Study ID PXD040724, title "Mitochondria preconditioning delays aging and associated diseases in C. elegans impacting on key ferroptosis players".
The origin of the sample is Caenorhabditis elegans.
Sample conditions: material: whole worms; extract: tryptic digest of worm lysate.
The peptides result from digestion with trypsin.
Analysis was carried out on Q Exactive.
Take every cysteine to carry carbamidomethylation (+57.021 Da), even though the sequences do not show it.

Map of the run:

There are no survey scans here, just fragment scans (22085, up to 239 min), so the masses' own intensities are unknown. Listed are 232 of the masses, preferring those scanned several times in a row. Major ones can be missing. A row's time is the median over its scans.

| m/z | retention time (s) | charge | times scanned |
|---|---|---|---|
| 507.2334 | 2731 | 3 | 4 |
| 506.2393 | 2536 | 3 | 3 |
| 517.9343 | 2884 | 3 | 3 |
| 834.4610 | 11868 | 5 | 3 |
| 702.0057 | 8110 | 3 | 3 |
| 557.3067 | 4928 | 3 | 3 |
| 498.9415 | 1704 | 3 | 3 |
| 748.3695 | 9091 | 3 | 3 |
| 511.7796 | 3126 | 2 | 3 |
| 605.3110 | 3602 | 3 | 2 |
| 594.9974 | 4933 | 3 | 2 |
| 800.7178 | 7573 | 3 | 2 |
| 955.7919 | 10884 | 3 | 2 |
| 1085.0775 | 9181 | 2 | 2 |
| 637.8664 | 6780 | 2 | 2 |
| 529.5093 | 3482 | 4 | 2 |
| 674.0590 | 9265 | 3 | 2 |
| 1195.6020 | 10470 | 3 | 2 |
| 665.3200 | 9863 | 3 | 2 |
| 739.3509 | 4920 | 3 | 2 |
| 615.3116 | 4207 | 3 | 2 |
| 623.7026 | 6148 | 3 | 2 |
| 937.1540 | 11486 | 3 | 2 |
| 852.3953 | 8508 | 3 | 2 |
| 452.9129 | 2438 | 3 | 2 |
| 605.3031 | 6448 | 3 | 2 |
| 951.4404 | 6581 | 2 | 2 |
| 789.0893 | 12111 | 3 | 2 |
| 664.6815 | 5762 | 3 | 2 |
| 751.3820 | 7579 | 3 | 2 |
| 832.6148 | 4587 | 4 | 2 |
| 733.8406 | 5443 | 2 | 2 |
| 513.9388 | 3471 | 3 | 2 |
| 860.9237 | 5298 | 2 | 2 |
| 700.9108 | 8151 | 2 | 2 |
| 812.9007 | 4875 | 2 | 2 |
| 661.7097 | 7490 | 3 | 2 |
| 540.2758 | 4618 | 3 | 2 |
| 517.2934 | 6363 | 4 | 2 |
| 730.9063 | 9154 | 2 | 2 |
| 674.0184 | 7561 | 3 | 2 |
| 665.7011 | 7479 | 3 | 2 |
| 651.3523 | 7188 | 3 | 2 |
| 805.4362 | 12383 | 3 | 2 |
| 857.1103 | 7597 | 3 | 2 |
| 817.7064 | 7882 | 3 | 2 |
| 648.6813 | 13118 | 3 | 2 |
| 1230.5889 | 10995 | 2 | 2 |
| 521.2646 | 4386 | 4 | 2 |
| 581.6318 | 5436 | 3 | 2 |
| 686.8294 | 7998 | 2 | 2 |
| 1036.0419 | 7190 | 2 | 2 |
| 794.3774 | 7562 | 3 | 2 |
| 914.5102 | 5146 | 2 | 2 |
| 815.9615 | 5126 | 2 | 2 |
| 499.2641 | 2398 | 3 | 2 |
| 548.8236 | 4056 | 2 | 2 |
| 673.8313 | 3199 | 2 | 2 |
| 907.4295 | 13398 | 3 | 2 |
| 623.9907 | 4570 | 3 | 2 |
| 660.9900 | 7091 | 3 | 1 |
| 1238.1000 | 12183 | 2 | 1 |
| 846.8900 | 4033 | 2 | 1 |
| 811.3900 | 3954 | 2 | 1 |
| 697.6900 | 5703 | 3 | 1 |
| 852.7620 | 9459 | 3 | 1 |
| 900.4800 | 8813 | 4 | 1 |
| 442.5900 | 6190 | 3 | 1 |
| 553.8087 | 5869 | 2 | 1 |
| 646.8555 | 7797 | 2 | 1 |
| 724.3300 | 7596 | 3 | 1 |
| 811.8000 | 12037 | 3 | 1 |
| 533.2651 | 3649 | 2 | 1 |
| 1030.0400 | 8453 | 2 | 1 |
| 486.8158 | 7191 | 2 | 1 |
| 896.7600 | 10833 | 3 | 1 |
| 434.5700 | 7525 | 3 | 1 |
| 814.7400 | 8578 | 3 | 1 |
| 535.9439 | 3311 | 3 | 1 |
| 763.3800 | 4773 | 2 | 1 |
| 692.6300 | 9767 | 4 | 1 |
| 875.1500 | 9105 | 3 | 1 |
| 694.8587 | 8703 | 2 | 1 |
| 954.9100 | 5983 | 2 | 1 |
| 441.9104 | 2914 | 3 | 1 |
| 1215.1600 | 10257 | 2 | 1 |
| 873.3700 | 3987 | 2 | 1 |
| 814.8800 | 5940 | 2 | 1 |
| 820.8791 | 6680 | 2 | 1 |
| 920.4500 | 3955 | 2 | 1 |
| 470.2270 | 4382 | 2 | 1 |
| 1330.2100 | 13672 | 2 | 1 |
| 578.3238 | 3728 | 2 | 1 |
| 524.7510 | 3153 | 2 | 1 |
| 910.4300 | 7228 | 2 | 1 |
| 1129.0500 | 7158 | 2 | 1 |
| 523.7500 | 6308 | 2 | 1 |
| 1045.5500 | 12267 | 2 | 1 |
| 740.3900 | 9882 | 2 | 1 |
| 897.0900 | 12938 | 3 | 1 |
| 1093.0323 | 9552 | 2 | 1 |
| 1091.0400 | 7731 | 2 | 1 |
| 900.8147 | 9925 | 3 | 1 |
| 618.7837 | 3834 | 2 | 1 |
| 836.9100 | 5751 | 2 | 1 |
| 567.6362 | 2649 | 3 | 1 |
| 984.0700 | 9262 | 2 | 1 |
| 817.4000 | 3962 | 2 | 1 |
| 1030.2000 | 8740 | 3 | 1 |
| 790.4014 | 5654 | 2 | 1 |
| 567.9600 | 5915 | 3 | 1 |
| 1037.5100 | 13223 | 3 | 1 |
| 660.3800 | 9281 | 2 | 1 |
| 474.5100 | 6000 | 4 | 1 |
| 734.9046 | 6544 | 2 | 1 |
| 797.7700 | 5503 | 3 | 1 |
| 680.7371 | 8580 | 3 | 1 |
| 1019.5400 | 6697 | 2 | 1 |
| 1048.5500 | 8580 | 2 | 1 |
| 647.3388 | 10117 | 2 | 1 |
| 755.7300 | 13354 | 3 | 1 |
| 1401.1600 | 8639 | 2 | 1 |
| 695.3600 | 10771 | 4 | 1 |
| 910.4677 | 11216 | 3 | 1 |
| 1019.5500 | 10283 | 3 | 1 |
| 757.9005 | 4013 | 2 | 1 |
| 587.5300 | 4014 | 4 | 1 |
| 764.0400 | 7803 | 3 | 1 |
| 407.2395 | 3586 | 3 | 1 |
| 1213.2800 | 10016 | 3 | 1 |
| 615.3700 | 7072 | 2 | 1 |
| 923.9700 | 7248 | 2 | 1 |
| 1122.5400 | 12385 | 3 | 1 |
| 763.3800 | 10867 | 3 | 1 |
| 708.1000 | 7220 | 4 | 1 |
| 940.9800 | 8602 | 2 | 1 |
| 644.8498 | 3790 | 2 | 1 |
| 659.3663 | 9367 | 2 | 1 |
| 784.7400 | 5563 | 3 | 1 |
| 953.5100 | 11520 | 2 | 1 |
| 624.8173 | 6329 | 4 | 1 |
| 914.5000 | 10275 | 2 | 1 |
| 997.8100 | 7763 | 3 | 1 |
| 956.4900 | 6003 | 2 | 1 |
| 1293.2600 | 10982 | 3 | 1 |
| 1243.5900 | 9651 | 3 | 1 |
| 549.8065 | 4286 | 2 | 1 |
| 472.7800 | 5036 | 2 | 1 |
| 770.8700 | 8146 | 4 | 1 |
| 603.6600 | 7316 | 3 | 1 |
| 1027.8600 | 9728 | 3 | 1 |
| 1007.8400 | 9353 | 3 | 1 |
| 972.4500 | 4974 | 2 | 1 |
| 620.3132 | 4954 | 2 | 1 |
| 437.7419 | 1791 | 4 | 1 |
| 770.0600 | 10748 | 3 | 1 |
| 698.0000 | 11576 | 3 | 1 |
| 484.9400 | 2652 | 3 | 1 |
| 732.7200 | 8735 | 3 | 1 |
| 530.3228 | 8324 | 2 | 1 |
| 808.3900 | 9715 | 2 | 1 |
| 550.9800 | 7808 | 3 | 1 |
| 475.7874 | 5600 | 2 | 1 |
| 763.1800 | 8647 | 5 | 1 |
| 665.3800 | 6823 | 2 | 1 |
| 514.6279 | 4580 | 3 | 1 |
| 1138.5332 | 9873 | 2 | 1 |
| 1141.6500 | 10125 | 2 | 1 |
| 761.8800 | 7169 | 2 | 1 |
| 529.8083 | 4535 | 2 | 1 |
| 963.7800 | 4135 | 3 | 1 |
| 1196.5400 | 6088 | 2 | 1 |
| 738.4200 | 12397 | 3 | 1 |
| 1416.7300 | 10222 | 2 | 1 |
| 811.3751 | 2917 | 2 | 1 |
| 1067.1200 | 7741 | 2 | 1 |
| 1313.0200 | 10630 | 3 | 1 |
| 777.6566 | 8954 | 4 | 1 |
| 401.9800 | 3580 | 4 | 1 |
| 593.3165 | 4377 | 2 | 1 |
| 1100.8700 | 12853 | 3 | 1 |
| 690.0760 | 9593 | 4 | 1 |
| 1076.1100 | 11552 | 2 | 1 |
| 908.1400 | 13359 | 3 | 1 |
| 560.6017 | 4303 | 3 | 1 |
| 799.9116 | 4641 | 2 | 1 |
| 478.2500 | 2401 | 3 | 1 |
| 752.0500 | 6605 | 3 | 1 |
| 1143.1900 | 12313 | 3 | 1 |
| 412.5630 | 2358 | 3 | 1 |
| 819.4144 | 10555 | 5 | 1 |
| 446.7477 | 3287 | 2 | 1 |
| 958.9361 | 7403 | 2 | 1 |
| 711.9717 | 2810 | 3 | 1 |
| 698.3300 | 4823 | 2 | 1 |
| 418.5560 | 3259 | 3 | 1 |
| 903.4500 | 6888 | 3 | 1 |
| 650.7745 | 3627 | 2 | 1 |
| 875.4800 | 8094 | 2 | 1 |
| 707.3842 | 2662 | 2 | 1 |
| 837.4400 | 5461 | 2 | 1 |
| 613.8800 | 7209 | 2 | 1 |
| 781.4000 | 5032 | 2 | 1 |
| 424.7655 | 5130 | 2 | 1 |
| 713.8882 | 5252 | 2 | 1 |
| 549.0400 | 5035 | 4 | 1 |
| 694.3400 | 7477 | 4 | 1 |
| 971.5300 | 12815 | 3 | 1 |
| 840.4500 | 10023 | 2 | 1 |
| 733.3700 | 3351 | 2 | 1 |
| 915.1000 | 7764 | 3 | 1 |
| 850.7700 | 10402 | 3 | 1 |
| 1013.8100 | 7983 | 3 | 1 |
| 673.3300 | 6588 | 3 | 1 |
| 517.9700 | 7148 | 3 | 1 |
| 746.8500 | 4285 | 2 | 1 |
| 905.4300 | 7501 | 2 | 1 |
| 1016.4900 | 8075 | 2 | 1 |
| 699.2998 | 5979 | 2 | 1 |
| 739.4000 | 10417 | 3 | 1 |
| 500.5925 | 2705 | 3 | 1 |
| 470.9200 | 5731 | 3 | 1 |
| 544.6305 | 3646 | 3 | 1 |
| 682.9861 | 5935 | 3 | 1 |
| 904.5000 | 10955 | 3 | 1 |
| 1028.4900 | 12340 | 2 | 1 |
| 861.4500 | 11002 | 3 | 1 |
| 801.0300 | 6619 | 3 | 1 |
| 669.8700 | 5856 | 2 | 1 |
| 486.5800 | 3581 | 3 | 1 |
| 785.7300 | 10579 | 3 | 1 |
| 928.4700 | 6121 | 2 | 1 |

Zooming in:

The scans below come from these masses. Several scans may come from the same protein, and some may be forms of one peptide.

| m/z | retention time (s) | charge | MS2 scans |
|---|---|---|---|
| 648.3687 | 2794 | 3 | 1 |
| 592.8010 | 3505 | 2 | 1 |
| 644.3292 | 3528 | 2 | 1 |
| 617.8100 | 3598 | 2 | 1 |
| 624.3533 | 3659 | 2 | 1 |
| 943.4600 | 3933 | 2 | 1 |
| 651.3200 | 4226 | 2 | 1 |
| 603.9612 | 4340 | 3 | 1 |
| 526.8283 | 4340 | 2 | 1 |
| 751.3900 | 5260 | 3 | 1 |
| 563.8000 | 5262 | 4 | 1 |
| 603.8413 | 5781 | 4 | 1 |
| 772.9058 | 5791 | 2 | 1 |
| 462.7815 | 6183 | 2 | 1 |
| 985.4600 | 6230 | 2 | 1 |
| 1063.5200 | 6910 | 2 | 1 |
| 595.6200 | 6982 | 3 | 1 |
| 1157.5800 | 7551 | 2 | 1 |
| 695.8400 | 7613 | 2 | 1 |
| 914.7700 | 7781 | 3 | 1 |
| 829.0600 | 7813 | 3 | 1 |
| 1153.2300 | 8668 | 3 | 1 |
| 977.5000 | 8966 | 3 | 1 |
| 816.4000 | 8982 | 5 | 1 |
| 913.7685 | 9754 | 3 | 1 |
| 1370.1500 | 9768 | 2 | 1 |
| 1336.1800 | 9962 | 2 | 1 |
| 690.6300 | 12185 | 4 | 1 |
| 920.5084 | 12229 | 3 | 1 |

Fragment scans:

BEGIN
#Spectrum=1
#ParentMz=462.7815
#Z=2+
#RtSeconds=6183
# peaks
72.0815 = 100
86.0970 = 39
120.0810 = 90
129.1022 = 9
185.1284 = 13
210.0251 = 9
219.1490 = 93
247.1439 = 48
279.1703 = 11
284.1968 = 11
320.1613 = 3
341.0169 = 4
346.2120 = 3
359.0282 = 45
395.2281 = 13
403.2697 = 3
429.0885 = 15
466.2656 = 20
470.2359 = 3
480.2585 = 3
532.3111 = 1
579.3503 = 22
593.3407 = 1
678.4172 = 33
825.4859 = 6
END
Best match: VFVIAFTK [99%]
Peaks accounted for:
  72.0815 Imm-V
  219.1490 a2
  120.0810 Imm-F
  247.1439 b2
  86.0970 Imm-L/I
  678.4172 y6
  579.3503 y5
  466.2656 y4
  395.2281 y3
  185.1284 internal-IA
  284.1968 internal-VIA
  129.1022 y1-H2O
  825.4859 y7
  320.1613 internal-AFT
  346.2120 b3

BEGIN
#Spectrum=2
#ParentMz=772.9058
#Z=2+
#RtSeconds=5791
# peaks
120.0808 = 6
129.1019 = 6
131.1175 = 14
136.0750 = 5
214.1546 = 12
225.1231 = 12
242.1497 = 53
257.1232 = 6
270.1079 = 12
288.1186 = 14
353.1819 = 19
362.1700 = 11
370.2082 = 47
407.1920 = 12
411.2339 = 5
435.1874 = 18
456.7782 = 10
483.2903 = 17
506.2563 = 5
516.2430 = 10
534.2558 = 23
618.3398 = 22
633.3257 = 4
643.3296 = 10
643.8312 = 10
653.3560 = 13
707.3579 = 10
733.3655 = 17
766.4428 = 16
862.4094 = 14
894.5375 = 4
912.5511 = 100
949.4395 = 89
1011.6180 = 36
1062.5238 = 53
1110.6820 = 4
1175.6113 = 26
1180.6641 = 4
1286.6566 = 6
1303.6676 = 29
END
Best match: IQQLLSEDCAVLR [99%]
Peaks accounted for:
  949.4395 y8
  242.1497 b2
  1062.5238 y9
  370.2082 b3
  1303.6676 y11
  1175.6113 y10
  618.3398 y5
  353.1819 b3-NH3
  733.3655 y6
  483.2903 b4
  862.4094 y7
  214.1546 a2
  225.1231 b2-NH3
  643.8312 y11-H2O^2+ M+1
  643.3296 y11-H2O^2+
  707.3579 y12-H2O^2+
  257.1232 internal-QQ

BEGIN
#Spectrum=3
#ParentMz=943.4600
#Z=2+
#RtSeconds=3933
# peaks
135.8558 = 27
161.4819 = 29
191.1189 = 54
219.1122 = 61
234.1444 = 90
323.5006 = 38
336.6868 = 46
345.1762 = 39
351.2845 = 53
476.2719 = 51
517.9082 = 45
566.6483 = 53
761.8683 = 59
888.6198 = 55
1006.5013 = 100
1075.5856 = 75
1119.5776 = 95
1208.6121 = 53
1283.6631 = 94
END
Best match: AFEQQYLGTKEDIESK [90%]
Peaks accounted for:
  1006.5013 y9
  1119.5776 y10
  234.1444 y2
  219.1122 b2
  191.1189 a2
  476.2719 y4
  345.1762 y3-H2O

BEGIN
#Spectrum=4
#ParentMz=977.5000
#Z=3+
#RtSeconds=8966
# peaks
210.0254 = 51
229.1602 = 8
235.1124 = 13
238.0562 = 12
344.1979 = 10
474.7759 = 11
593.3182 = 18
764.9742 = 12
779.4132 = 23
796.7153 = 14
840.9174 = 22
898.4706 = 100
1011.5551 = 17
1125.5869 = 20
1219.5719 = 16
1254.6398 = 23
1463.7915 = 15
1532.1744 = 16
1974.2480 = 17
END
Best match: MKSFVSVPQNSDFPIQNLPYGVFSTK [60%] or another sequence or form [40%]
Peaks accounted for:
  898.4706 y8
  779.4132 b7
  1125.5869 y10
  593.3182 b5
  1011.5551 y9
  1463.7915 y13

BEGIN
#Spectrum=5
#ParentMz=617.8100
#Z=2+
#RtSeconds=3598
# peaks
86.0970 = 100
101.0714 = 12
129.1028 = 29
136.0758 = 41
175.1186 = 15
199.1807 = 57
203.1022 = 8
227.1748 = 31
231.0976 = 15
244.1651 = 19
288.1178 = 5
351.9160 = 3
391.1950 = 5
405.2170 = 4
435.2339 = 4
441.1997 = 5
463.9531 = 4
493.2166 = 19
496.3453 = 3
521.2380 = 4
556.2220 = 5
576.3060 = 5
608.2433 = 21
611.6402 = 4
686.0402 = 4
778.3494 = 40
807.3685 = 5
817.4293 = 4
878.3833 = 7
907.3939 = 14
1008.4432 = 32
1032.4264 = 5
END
Best match: LLTEGIDGCTR [99%]
Peaks accounted for:
  86.0970 Imm-L/I
  199.1807 a2
  778.3494 y7
  1008.4432 y9
  227.1748 b2
  608.2433 y5
  493.2166 y4
  231.0976 internal-TE
  175.1186 y1
  907.3939 y8
  203.1022 internal-TE-CO
  288.1178 internal-TEG

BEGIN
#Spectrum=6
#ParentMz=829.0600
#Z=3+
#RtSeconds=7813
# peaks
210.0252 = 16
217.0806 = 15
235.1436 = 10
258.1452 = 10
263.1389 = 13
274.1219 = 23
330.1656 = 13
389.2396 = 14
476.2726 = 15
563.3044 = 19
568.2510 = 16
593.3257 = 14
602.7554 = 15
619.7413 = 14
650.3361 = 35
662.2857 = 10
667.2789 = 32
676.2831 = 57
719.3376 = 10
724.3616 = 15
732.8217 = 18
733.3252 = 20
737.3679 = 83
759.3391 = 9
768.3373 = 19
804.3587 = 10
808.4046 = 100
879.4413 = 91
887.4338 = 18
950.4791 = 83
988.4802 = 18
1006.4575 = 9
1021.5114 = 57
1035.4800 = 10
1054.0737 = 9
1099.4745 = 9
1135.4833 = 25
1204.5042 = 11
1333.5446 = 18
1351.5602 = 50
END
Best match: LCYVAHDFESELAAAASSSSLEK [99%]
Peaks accounted for:
  808.4046 y8
  879.4413 y9
  950.4791 y10
  737.3679 y7
  676.2831 b11^2+
  1021.5114 y11
  1351.5602 b11
  650.3361 y6
  667.2789 b11-H2O^2+
  1135.4833 b9
  274.1219 b2
  733.3252 b12^2+ M+1
  563.3044 y5
  768.3373 b13^2+
  732.8217 b12^2+
  1333.5446 b11-H2O
  568.2510 b9^2+
  217.0806 internal-ES
  476.2726 y4
  602.7554 b10-H2O^2+
  389.2396 y3
  263.1389 internal-YV
  330.1656 internal-SEL
  1204.5042 b10-H2O
  258.1452 y2-H2O
  235.1436 internal-YV-CO
  759.3391 b13-H2O^2+

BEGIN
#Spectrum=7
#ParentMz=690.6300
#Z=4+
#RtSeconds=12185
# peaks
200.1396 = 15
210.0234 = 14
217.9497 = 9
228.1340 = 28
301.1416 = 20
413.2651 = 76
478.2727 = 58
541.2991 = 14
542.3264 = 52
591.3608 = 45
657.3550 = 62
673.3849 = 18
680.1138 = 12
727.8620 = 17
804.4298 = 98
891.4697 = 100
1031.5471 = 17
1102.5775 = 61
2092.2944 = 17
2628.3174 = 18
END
Best match: HIGVAIGDQILNLAEIANLFDGPQLK [90%]
Peaks accounted for:
  891.4697 b9
  804.4298 y7
  657.3550 y6
  1102.5775 y10
  478.2727 b5
  542.3264 y5
  591.3608 b6
  228.1340 internal-LN
  1031.5471 y9
  200.1396 internal-LN-CO

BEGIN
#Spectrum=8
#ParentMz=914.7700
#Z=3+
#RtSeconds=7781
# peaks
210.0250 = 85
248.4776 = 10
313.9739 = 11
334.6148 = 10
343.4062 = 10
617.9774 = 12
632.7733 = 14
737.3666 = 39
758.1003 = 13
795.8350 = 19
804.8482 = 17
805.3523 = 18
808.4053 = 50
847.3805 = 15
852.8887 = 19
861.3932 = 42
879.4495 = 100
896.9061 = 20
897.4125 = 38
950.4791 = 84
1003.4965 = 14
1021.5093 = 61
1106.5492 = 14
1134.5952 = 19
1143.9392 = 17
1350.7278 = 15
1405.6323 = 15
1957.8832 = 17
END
Relative to scan 6, this peptide measures about 257.13 Da heavier. Shared peaks include scan 6's y7, y8, y9, y10 and y11. Moved by the same mass, divided by the ion's charge: that scan's b11^2+ to 804.8482 (b13^2+ here), b12^2+ to 861.3932 (b14^2+ here), b13^2+ to 896.9061 (b15^2+ here).
Best match: EKLCYVAHDFESELAAAASSSSLEK [90%]
Peaks accounted for:
  879.4495 y9
  950.4791 y10
  1021.5093 y11
  808.4053 y8
  861.3932 b14^2+
  737.3666 y7
  897.4125 b15^2+ M+1
  896.9061 b15^2+
  795.8350 b13-H2O^2+
  1134.5952 y12
  852.8887 b14-NH3^2+
  805.3523 b13^2+ M+1
  804.8482 b13^2+
  1003.4965 y11-H2O

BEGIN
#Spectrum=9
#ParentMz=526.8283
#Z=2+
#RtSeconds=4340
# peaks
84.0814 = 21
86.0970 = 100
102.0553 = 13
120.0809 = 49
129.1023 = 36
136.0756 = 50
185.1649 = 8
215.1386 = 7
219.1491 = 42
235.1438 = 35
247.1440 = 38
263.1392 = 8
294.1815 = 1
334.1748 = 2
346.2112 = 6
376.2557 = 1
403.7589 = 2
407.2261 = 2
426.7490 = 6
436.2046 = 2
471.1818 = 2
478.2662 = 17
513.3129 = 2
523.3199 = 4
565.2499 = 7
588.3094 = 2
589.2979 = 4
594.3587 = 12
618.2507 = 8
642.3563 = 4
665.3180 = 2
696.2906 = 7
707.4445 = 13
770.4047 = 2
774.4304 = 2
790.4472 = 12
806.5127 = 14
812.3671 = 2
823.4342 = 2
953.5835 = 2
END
Compared with scan 1, the neutral mass is about 128.09 Da heavier. Shared peaks include that scan's b2 and b3. Moved by the same mass: scan 1's y3 to 523.3199 (y4 here), y4 to 594.3587 (y5 here), y5 to 707.4445 (y6 here), y6 to 806.5127 (y7 here), y7 to 953.5835 (y8 here).
Best match: VFVIAFTKK [99%]
Peaks accounted for:
  86.0970 Imm-L/I
  120.0809 Imm-F
  219.1491 a2
  247.1440 b2
  129.1023 y1-H2O
  84.0814 Imm-K-NH3
  806.5127 y7
  707.4445 y6
  594.3587 y5
  346.2112 b3
  523.3199 y4
  403.7589 y7^2+
  953.5835 y8
  376.2557 y3
Likely interfering peptide: NVKAELDLMESDSK (3+, m/z 526.93): y4 436.2046, y5 565.2499, y6 696.2906, b7 770.4047

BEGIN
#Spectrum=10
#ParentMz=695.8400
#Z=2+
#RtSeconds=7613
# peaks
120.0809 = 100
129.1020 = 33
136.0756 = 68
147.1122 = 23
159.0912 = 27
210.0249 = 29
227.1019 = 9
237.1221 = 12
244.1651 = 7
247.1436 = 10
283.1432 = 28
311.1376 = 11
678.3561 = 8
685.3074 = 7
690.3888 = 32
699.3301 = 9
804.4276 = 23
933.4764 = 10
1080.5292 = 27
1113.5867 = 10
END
Best match: FYFENPGIFTR [90%]
Peaks accounted for:
  120.0809 Imm-F
  136.0756 Imm-Y
  690.3888 y6
  283.1432 a2
  1080.5292 y9
  804.4276 y7
  311.1376 b2
  933.4764 y8

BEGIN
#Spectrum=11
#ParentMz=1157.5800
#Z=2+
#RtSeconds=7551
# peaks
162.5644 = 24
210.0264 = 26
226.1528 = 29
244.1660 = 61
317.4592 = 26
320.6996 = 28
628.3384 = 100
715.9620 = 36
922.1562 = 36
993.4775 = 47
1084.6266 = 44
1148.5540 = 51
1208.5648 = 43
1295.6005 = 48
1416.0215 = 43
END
Best match: KDLYANTVLSGGTSMFPGIADR picked at isotope +1 [50%] or KDLYAN[Deamidated]TVLSGGTSMFPGIADR [10%] or another sequence or form [40%]
Peaks accounted for (top candidate):
  628.3384 y6
  1148.5540 p-NH3^2+
  1295.6005 y13
  993.4775 y9
  1208.5648 y12

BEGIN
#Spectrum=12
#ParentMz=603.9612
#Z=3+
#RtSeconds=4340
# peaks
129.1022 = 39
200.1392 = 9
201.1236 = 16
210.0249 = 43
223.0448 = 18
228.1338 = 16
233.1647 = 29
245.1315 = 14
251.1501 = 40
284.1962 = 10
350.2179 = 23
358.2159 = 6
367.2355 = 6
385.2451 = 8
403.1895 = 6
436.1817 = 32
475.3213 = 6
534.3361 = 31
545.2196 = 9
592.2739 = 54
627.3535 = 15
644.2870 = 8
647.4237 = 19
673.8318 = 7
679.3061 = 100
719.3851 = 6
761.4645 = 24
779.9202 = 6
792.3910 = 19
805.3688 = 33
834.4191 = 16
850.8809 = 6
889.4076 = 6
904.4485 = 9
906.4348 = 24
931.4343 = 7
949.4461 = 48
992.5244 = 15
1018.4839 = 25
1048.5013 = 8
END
Best match: FLKDGDEVNLSGVCEK [90%]
Peaks accounted for:
  679.3061 y6
  592.2739 y5
  129.1022 y1-H2O
  805.3688 b7
  436.1817 y3
  233.1647 a2
  1018.4839 b9
  906.4348 y8
  792.3910 y7
  228.1338 internal-NL
  201.1236 internal-LS
  904.4485 b8
  200.1392 internal-NL-CO
  889.4076 y8-NH3
  403.1895 b7^2+

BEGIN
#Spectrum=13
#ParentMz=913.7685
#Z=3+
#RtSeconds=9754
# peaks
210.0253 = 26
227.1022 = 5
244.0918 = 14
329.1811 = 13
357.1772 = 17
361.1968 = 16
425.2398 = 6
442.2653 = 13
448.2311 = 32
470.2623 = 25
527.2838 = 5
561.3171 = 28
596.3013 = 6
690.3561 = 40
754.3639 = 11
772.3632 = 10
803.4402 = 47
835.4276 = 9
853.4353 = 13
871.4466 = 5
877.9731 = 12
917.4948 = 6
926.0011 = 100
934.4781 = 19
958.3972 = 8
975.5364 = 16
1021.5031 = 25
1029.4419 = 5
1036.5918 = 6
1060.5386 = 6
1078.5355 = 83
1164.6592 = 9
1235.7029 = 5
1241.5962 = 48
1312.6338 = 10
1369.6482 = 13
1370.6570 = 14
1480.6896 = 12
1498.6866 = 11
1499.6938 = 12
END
Best match: AGDLLGSGTVSGPEEGAYGSMLELSWR [99%]
Peaks accounted for:
  1078.5355 y9
  1241.5962 b14
  803.4402 y6
  690.3561 y5
  448.2311 y3
  561.3171 y4
  470.2623 b5
  1021.5031 y8
  934.4781 y7
  357.1772 b4
  361.1968 y2
  1370.6570 b15
  244.0918 b3
  329.1811 a4
  442.2653 a5
  853.4353 b10-H2O
  1369.6482 y12
  1499.6938 b17 M+1
  1480.6896 b17-H2O
  754.3639 b9-H2O
  1498.6866 b17
  1312.6338 y11
  596.3013 b7-H2O
  1060.5386 y9-H2O
  227.1022 internal-PE
  871.4466 b10
  527.2838 b6

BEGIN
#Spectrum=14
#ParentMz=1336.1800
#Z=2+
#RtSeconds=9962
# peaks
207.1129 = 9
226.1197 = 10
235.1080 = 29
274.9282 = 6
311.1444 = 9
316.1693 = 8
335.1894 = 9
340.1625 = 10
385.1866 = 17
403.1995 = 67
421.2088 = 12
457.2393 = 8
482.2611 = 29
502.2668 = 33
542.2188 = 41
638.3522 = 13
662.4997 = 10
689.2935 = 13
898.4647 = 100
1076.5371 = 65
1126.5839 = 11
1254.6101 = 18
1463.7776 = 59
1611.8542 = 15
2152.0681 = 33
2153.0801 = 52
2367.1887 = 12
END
Best match: SFVSVPQNSDFPIQNLPYGVFSTK [90%]
Peaks accounted for:
  898.4647 y8
  403.1995 b4-H2O
  1076.5371 y19^2+
  1463.7776 y13
  2153.0801 y19 M+1
  542.2188 internal-PQNSD
  2152.0681 y19
  502.2668 b5-H2O
  482.2611 y4
  235.1080 b2
  638.3522 y6
  421.2088 b4
  340.1625 internal-PQN
  226.1197 internal-PQ
  335.1894 y3
  207.1129 a2
  316.1693 b3-H2O

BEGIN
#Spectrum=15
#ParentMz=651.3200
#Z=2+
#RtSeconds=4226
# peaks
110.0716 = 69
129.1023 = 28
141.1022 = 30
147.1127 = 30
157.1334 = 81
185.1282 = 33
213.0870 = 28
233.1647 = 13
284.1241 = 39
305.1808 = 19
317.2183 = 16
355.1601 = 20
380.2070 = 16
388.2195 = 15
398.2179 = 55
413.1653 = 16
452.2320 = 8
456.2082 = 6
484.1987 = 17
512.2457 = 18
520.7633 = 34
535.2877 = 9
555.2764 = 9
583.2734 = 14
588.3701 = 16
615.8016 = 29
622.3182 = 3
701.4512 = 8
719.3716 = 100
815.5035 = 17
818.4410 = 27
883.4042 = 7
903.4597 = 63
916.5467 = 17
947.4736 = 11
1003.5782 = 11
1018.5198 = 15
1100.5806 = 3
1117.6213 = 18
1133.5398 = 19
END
Best match: APDAEVPSFGPSK [99%]
Peaks accounted for:
  719.3716 y7
  284.1241 b3
  147.1127 y1
  141.1022 a2
  615.8016 y12^2+
  129.1023 y1-H2O
  818.4410 y8
  355.1601 b4
  1133.5398 y11
  484.1987 b5
  413.1653 internal-PDAE
  388.2195 y4
  1018.5198 y10
  583.2734 b6
  947.4736 y9
  535.2877 y5
  555.2764 a6
  456.2082 a5
  622.3182 y6

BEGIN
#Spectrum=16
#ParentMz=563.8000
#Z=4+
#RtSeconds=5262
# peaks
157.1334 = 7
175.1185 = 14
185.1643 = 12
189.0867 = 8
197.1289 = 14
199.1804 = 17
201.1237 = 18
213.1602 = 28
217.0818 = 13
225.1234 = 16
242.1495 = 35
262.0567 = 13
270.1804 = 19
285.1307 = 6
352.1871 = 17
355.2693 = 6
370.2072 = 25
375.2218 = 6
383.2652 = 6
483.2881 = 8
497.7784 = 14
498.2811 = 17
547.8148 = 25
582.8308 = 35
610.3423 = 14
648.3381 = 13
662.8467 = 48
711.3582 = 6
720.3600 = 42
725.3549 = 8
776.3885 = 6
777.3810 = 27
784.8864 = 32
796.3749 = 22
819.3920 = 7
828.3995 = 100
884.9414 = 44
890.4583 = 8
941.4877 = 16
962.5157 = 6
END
Best match: IQQLLSEDCAVLRDNAHLR picked at isotope +1 [99%]
Peaks accounted for:
  828.3995 y14^2+
  662.8467 y11^2+
  884.9414 y15^2+
  720.3600 y12^2+
  242.1495 b2
  582.8308 y10^2+
  784.8864 y13^2+
  213.1602 internal-VL
  370.2072 b3
  201.1237 internal-LS
  498.2811 y8^2+ M+1
  225.1234 b2-NH3
  941.4877 y16^2+
  497.7784 y8^2+
  175.1185 y1
  610.3423 y5
  217.0818 internal-SE
  185.1643 internal-VL-CO
  189.0867 internal-SE-CO
  483.2881 b4
  819.3920 y14-H2O^2+
  711.3582 y12-H2O^2+

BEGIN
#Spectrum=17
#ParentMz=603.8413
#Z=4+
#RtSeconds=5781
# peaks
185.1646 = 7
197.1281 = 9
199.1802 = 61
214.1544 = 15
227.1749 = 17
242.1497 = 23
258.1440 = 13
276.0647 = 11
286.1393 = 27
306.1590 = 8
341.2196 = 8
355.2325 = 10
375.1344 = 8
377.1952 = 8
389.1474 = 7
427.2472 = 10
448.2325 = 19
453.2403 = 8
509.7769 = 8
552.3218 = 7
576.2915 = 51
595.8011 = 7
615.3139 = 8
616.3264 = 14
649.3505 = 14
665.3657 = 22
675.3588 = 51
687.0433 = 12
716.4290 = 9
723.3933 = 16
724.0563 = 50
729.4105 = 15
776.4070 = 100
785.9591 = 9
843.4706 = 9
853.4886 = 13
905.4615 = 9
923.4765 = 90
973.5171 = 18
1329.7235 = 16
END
Best match: LLQLVCDIKPELHHNLTLQK [99%]
Peaks accounted for:
  923.4765 y15^2+
  199.1802 a2
  665.3657 y11^2+
  973.5171 y8-NH3
  227.1749 b2
  1329.7235 y11
  729.4105 y12^2+
  853.4886 y7
  258.1440 y2-NH3
  427.2472 y7^2+
  355.2325 b3
  716.4290 y6
  785.9591 y13^2+
  843.4706 y14^2+
  341.2196 internal-QLV
  375.1344 internal-VCD
  552.3218 y9^2+
  389.1474 internal-CDI
Likely interfering peptide: GDIFTVQAAMR (2+, m/z 604.81): b3 286.1393, y2 306.1590, y3 377.1952, y4 448.2325, y5 576.2915, y6 675.3588, y7 776.4070

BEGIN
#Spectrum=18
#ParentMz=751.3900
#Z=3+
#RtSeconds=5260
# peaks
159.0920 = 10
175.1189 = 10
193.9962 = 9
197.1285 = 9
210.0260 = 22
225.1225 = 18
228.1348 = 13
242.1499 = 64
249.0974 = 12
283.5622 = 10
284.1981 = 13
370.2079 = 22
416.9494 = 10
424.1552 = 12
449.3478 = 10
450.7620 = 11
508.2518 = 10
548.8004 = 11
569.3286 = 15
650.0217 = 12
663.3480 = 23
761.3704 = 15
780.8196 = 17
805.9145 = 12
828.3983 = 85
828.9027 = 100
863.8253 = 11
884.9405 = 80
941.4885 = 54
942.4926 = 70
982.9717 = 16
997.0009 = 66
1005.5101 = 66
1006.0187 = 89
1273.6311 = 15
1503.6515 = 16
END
Best match: IQQLLSEDCAVLRDNAHLR picked at isotope +1 [90%]
Peaks accounted for:
  828.9027 y14^2+ M+1
  1006.0187 y17^2+ M+1
  828.3983 y14^2+
  884.9405 y15^2+
  1005.5101 y17^2+
  997.0009 y17-NH3^2+
  242.1499 b2
  941.4885 y16^2+
  370.2079 b3
  225.1225 b2-NH3
  284.1981 internal-AVL
  175.1189 y1

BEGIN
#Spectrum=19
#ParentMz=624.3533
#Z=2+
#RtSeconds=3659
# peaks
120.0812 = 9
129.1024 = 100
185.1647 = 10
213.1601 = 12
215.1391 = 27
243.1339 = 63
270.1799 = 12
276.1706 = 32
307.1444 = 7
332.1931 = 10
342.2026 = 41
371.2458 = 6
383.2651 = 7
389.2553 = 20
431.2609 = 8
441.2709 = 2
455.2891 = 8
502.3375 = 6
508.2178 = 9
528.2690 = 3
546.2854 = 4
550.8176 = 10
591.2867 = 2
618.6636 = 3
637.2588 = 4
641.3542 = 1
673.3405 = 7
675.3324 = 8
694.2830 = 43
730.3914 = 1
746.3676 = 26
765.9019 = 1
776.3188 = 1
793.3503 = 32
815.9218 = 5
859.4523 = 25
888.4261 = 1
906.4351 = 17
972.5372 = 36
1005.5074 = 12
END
Best match: FKLIAEDVQGK [99%]
Peaks accounted for:
  129.1024 y1-H2O
  972.5372 y9
  276.1706 b2
  746.3676 y7
  859.4523 y8
  389.2553 b3
  550.8176 y10^2+
  332.1931 y3
  120.0812 Imm-F
  431.2609 y4
  675.3324 y6
  371.2458 b3-H2O
  502.3375 b4
  546.2854 y5
Likely interfering peptide: LEVLVGESNCK (2+, m/z 624.32): b2 243.1339, y2 307.1444, b3 342.2026, b4 455.2891, y4 508.2178, y5 637.2588, y6 694.2830, y7 793.3503, y8 906.4351, y9 1005.5074

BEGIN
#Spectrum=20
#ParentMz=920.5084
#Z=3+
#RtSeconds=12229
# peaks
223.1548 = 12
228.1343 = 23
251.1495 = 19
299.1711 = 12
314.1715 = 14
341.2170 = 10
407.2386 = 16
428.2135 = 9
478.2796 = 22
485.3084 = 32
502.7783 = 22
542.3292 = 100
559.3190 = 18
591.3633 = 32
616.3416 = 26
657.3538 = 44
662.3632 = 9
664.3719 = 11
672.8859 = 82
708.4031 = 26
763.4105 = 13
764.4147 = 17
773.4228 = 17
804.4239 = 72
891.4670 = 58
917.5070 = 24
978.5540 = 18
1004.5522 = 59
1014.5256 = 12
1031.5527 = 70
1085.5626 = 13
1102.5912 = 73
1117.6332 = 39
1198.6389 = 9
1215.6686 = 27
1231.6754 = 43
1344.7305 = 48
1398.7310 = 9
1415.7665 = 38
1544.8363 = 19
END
The same neutral mass as scan 7, at another charge. Recurring here: scan 7's b5, b6, b9, y5, y6, y7, y9 and y10.
Best match: HIGVAIGDQILNLAEIANLFDGPQLK [99%]
Peaks accounted for:
  542.3292 y5
  672.8859 b13^2+
  1102.5912 y10
  804.4239 y7
  1031.5527 y9
  1004.5522 b10
  891.4670 b9
  1344.7305 y12
  657.3538 y6
  1231.6754 b12
  1117.6332 b11
  1415.7665 y13
  485.3084 y4
  591.3633 b6
  1215.6686 y11
  708.4031 b14^2+
  616.3416 b12^2+
  917.5070 y8
  228.1343 internal-LN
  478.2796 b5
  502.7783 b10^2+
  1544.8363 b15
  251.1495 b2
  559.3190 b11^2+
  978.5540 b19^2+
  764.4147 b15-NH3^2+
  407.2386 b4
  314.1715 internal-LAE
  1085.5626 y10-NH3
  763.4105 b8
  223.1548 a2
  299.1711 internal-NLA
  1014.5256 y9-NH3
  664.3719 b13-NH3^2+
  341.2170 internal-ILN
  1198.6389 y11-NH3
  428.2135 internal-NLAE
  1398.7310 y13-NH3

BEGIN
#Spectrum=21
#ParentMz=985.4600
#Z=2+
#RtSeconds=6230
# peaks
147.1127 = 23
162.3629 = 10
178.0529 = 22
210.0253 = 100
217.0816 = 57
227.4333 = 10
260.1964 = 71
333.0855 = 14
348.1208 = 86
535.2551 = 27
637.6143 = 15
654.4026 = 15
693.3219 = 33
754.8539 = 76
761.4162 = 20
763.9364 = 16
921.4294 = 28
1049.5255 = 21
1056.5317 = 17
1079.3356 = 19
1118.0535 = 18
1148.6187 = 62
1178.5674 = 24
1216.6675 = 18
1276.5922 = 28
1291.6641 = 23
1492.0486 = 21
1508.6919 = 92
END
Best match: SEMIGCIEKEVTGCDLK picked at isotope +1 [99%]
Peaks accounted for:
  1508.6919 y13
  348.1208 b3
  754.8539 y13^2+
  260.1964 y2
  217.0816 b2
  693.3219 y6
  921.4294 y8
  1276.5922 b11
  535.2551 y4
  1178.5674 y10
  1291.6641 y11
  147.1127 y1
  1049.5255 y9
  333.0855 internal-GCD

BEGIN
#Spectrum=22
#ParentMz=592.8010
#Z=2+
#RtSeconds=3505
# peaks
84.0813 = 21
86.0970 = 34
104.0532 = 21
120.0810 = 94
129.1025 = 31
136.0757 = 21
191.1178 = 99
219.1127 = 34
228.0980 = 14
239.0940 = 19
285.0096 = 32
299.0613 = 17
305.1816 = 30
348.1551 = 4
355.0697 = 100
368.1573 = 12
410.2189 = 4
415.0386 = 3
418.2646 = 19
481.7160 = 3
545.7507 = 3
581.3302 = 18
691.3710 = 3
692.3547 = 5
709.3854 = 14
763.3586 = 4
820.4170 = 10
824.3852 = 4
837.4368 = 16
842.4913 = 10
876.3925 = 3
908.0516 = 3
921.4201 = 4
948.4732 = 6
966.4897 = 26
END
Relative to scan 3, this peptide measures about 701.32 Da lighter. The peaks in common include scan 3's b2. Moved by the same mass: that scan's y9 to 305.1816 (y3 here), y10 to 418.2646 (y4 here).
Best match: AFEQQYLGTK [99%]
Peaks accounted for:
  191.1178 a2
  120.0810 Imm-F
  219.1127 b2
  86.0970 Imm-L/I
  129.1025 y1-H2O
  305.1816 y3
  966.4897 y8
  136.0757 Imm-Y
  84.0813 Imm-K-NH3
  418.2646 y4
  581.3302 y5
  837.4368 y7
  709.3854 y6
  820.4170 y7-NH3
  948.4732 y8-H2O
  692.3547 y6-NH3
  410.2189 y7-H2O^2+
  348.1551 b3
  691.3710 y6-H2O

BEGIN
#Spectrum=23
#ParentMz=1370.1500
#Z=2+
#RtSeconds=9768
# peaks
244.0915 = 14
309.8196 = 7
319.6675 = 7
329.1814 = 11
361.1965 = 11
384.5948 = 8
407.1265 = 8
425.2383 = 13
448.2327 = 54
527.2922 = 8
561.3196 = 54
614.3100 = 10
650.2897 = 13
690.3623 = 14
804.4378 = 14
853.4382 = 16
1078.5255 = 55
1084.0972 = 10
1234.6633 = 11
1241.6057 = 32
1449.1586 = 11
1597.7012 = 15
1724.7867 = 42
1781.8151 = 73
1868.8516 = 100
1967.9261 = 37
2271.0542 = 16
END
Same neutral mass as scan 13, at another charge and at about the same time. Shared peaks include that scan's b3, b6, b14, y2, y3, y4, y5 and y9.
Best match: AGDLLGSGTVSGPEEGAYGSMLELSWR [99%]
Peaks accounted for:
  1868.8516 y17
  1781.8151 y16
  1078.5255 y9
  561.3196 y4
  448.2327 y3
  1724.7867 y15
  1967.9261 y18
  1241.6057 b14
  853.4382 b10-H2O
  690.3623 y5
  244.0915 b3
  361.1965 y2
  614.3100 b7
  527.2922 b6

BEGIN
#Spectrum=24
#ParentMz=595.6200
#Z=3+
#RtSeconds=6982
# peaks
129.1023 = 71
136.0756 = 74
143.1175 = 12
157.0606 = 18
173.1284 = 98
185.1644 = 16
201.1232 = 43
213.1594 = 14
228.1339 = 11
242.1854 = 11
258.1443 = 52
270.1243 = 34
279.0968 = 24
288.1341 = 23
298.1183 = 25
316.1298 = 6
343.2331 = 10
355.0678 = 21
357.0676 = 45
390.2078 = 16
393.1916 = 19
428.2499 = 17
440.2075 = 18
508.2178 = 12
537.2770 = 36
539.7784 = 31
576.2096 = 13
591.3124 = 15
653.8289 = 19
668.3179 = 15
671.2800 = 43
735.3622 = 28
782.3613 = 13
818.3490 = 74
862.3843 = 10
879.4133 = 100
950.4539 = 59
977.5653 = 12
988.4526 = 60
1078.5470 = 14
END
Best match: EWYDIKAPNMFNTR [99%]
Peaks accounted for:
  879.4133 y7
  136.0756 Imm-Y
  950.4539 y8
  537.2770 y4
  539.7784 y9^2+
  735.3622 y12^2+
  298.1183 b2-H2O
  279.0968 internal-YD
  288.1341 a2
  653.8289 y11^2+
  440.2075 y7^2+
  428.2499 internal-DIKA
  390.2078 y3
  668.3179 y5
  1078.5470 y9
  782.3613 y6
  576.2096 b4-H2O
  242.1854 internal-IK
  862.3843 y7-NH3
  316.1298 b2

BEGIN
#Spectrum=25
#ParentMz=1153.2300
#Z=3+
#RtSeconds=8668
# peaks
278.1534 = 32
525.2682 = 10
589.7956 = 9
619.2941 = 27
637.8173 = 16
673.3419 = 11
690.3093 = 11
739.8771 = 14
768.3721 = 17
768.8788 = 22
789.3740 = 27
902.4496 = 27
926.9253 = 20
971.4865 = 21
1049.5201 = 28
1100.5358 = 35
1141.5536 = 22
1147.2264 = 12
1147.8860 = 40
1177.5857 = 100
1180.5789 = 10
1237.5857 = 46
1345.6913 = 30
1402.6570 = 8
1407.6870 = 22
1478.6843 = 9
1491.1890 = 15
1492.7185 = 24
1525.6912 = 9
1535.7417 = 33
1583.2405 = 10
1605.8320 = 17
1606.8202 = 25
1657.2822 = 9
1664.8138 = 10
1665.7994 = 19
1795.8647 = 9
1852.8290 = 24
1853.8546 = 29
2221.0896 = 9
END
Best match: FRCPEVLFQPAFIGMEGAGIHETTYQSIMK [99%]
Peaks accounted for:
  1177.5857 b9
  1237.5857 y10
  1100.5358 y9
  1535.7417 y14
  278.1534 y2
  1345.6913 b11
  1049.5201 b8
  619.2941 y10^2+
  902.4496 b7
  789.3740 b6
  1852.8290 y17
  1492.7185 b12
  768.8788 y14^2+ M+1
  1407.6870 y12
  971.4865 y8
  926.9253 y17^2+
  1605.8320 b13
  768.3721 y14^2+
  637.8173 b10^2+
  739.8771 y13^2+
  1147.2264 p-H2O^3+
  673.3419 b11^2+
  690.3093 b5
  1664.8138 y15
  525.2682 b8^2+
  1795.8647 y16
  1525.6912 b27-NH3^2+
  2221.0896 b20

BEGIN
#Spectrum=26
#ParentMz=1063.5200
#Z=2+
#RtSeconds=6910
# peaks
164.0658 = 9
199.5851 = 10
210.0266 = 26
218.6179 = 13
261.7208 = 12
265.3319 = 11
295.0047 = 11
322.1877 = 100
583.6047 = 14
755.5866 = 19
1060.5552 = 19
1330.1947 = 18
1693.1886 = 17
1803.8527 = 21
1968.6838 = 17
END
Best match: GRVFEVSLGDLNNSEADFR picked at isotope +1 [60%] or another sequence or form [40%]
Peaks accounted for:
  322.1877 y2
  1803.8527 b17
  1060.5552 b10

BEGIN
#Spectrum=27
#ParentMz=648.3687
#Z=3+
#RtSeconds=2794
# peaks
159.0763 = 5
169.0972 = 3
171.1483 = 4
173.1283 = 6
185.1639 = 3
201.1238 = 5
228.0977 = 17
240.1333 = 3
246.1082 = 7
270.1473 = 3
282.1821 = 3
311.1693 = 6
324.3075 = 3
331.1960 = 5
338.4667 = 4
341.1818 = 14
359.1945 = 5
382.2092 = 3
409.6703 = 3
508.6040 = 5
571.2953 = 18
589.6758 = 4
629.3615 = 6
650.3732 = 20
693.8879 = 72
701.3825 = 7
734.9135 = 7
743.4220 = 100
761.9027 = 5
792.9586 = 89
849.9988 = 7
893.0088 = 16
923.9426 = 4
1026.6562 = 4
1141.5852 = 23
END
Best match: ASSIVVSGTDLKRPVGQTK [99%]
Peaks accounted for:
  743.4220 y14^2+
  792.9586 y15^2+
  693.8879 y13^2+
  650.3732 y12^2+
  228.0977 b3-H2O
  893.0088 y17^2+
  341.1818 b4-H2O
  734.9135 y14-NH3^2+
  246.1082 b3
  701.3825 b8
  629.3615 y6
  173.1283 internal-SI-CO
  331.1960 a4
  159.0763 b2
  359.1945 b4
  201.1238 internal-SI
  382.2092 internal-PVGQ

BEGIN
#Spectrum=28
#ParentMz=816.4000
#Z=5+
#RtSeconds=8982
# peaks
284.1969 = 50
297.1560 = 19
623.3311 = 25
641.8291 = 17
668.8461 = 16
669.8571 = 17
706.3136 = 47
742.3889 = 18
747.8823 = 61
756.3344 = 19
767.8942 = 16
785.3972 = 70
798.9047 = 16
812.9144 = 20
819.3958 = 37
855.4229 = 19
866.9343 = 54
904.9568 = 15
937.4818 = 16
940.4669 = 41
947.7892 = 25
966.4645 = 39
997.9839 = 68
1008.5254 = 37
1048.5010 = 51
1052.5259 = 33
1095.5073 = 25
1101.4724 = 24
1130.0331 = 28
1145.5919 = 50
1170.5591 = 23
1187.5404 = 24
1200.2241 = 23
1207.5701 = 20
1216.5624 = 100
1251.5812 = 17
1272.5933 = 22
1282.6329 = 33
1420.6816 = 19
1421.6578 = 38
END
Best match: ALVAQSDATMHLPAQIGDYTDFYSSIHHATNVGIMFR [90%]
Peaks accounted for:
  785.3972 y14^2+
  997.9839 y17^2+
  866.9343 y15^2+
  1048.5010 y18^2+
  284.1969 b3
  1145.5919 y10
  940.4669 y16^2+
  1008.5254 y9
  1282.6329 y11
  1130.0331 y19^2+
  623.3311 y5
  1187.5404 y20^2+
  1272.5933 y22^2+
  1207.5701 y21-NH3^2+
  297.1560 internal-PAQ
  1420.6816 y25^2+
  641.8291 y11^2+
  937.4818 y8
  767.8942 b15^2+

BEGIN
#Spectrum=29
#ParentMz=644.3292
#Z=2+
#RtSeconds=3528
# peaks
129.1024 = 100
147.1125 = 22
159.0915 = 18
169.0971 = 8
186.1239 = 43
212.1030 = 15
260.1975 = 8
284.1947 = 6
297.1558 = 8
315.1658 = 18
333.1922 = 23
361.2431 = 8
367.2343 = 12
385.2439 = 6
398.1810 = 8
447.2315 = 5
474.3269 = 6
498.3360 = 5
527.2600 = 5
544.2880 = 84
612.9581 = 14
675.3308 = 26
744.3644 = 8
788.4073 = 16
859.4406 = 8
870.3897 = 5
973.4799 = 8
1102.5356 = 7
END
Best match: GKENALMPNWK [99%]
Peaks accounted for:
  129.1024 y1-H2O
  544.2880 y4
  186.1239 b2
  675.3308 y5
  333.1922 y2
  147.1125 y1
  159.0915 Imm-W
  315.1658 b3
  788.4073 y6
  212.1030 internal-PN
  297.1558 b3-H2O
  398.1810 internal-PNW
  859.4406 y7
  169.0971 b2-NH3
  744.3644 b7
  973.4799 y8
  1102.5356 y9
  527.2600 y4-NH3
  447.2315 y3

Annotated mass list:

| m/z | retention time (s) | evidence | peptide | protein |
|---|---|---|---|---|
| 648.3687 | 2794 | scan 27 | ASSIVVSGTDLKRPVGQTK | fah-1 |
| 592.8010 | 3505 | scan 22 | AFEQQYLGTK | vha-10 |
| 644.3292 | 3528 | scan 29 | GKENALMPNWK | fah-1 |
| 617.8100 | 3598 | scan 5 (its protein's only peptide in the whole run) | LLTEGIDGCTR | BolA-like protein 3 (Q9NEY7) (rests on one peptide) |
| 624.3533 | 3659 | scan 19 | FKLIAEDVQGK | rps-3A |
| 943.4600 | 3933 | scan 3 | AFEQQYLGTKEDIESK | vha-10 |
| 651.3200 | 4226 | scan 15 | APDAEVPSFGPSK | fah-1 |
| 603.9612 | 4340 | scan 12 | FLKDGDEVNLSGVCEK | fah-1 |
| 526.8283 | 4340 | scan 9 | VFVIAFTKK | rps-3A |
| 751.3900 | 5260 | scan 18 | IQQLLSEDCAVLRDNAHLR picked at isotope +1 | fah-1 |
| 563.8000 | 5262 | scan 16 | IQQLLSEDCAVLRDNAHLR picked at isotope +1 | fah-1 |
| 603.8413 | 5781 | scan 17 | LLQLVCDIKPELHHNLTLQK | vha-10 |
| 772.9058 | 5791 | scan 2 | IQQLLSEDCAVLR | fah-1 |
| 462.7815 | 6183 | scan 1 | VFVIAFTK | rps-3A |
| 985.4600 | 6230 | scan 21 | SEMIGCIEKEVTGCDLK picked at isotope +1 | rps-3A |
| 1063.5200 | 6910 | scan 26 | GRVFEVSLGDLNNSEADFR picked at isotope +1 (uncertain) | rps-3A, if the peptide is right |
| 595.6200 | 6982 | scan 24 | EWYDIKAPNMFNTR | rps-3A |
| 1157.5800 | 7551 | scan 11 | KDLYANTVLSGGTSMFPGIADR picked at isotope +1 (only a guess) | act-5, if the peptide is right |
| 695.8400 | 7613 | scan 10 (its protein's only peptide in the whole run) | FYFENPGIFTR | mlt-7 (rests on one peptide) |
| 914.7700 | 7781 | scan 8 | EKLCYVAHDFESELAAAASSSSLEK | act-5 |
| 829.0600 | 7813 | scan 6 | LCYVAHDFESELAAAASSSSLEK | act-5 |
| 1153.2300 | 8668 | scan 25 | FRCPEVLFQPAFIGMEGAGIHETTYQSIMK | act-5 |
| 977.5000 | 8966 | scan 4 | MKSFVSVPQNSDFPIQNLPYGVFSTK (uncertain) | fah-1, if the peptide is right |
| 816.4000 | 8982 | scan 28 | ALVAQSDATMHLPAQIGDYTDFYSSIHHATNVGIMFR | fah-1 |
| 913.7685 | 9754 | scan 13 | AGDLLGSGTVSGPEEGAYGSMLELSWR | fah-1 |
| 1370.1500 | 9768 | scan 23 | AGDLLGSGTVSGPEEGAYGSMLELSWR | fah-1 |
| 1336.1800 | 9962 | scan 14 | SFVSVPQNSDFPIQNLPYGVFSTK | fah-1 |
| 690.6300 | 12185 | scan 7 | HIGVAIGDQILNLAEIANLFDGPQLK | fah-1 |
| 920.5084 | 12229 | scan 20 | HIGVAIGDQILNLAEIANLFDGPQLK | fah-1 |

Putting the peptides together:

- Scans 1, 9, 19, 21 and 24: 5 peptides of Small ribosomal subunit protein eS1 (rps-3A, P48154). These scans cover residues 27-40, 82-92, 135-143 and 164-180 of its 257 residues. Scan 26 may belong here too.
- Scans 2, 7, 12, 13, 14, 15, 16, 18, 20, 23, 27, 28 and 29: 10 peptides of Fumarylacetoacetase (fah-1, Q94272). These scans cover residues 3-26, 32-57, 86-104, 107-154, 164-195, 344-370 and 384-399 of its 418 residues. Scan 4 may belong here too.
- Scans 3, 17 and 22: 3 peptides of Probable V-type proton ATPase subunit G (vha-10, P91303). These scans cover residues 57-72 and 99-118 of its 126 residues.
- Scans 6, 8 and 25: 3 peptides of Actin (act-5, O45815). These scans cover residues 214-238 and 255-284 of its 375 residues. Scan 11 may belong here too.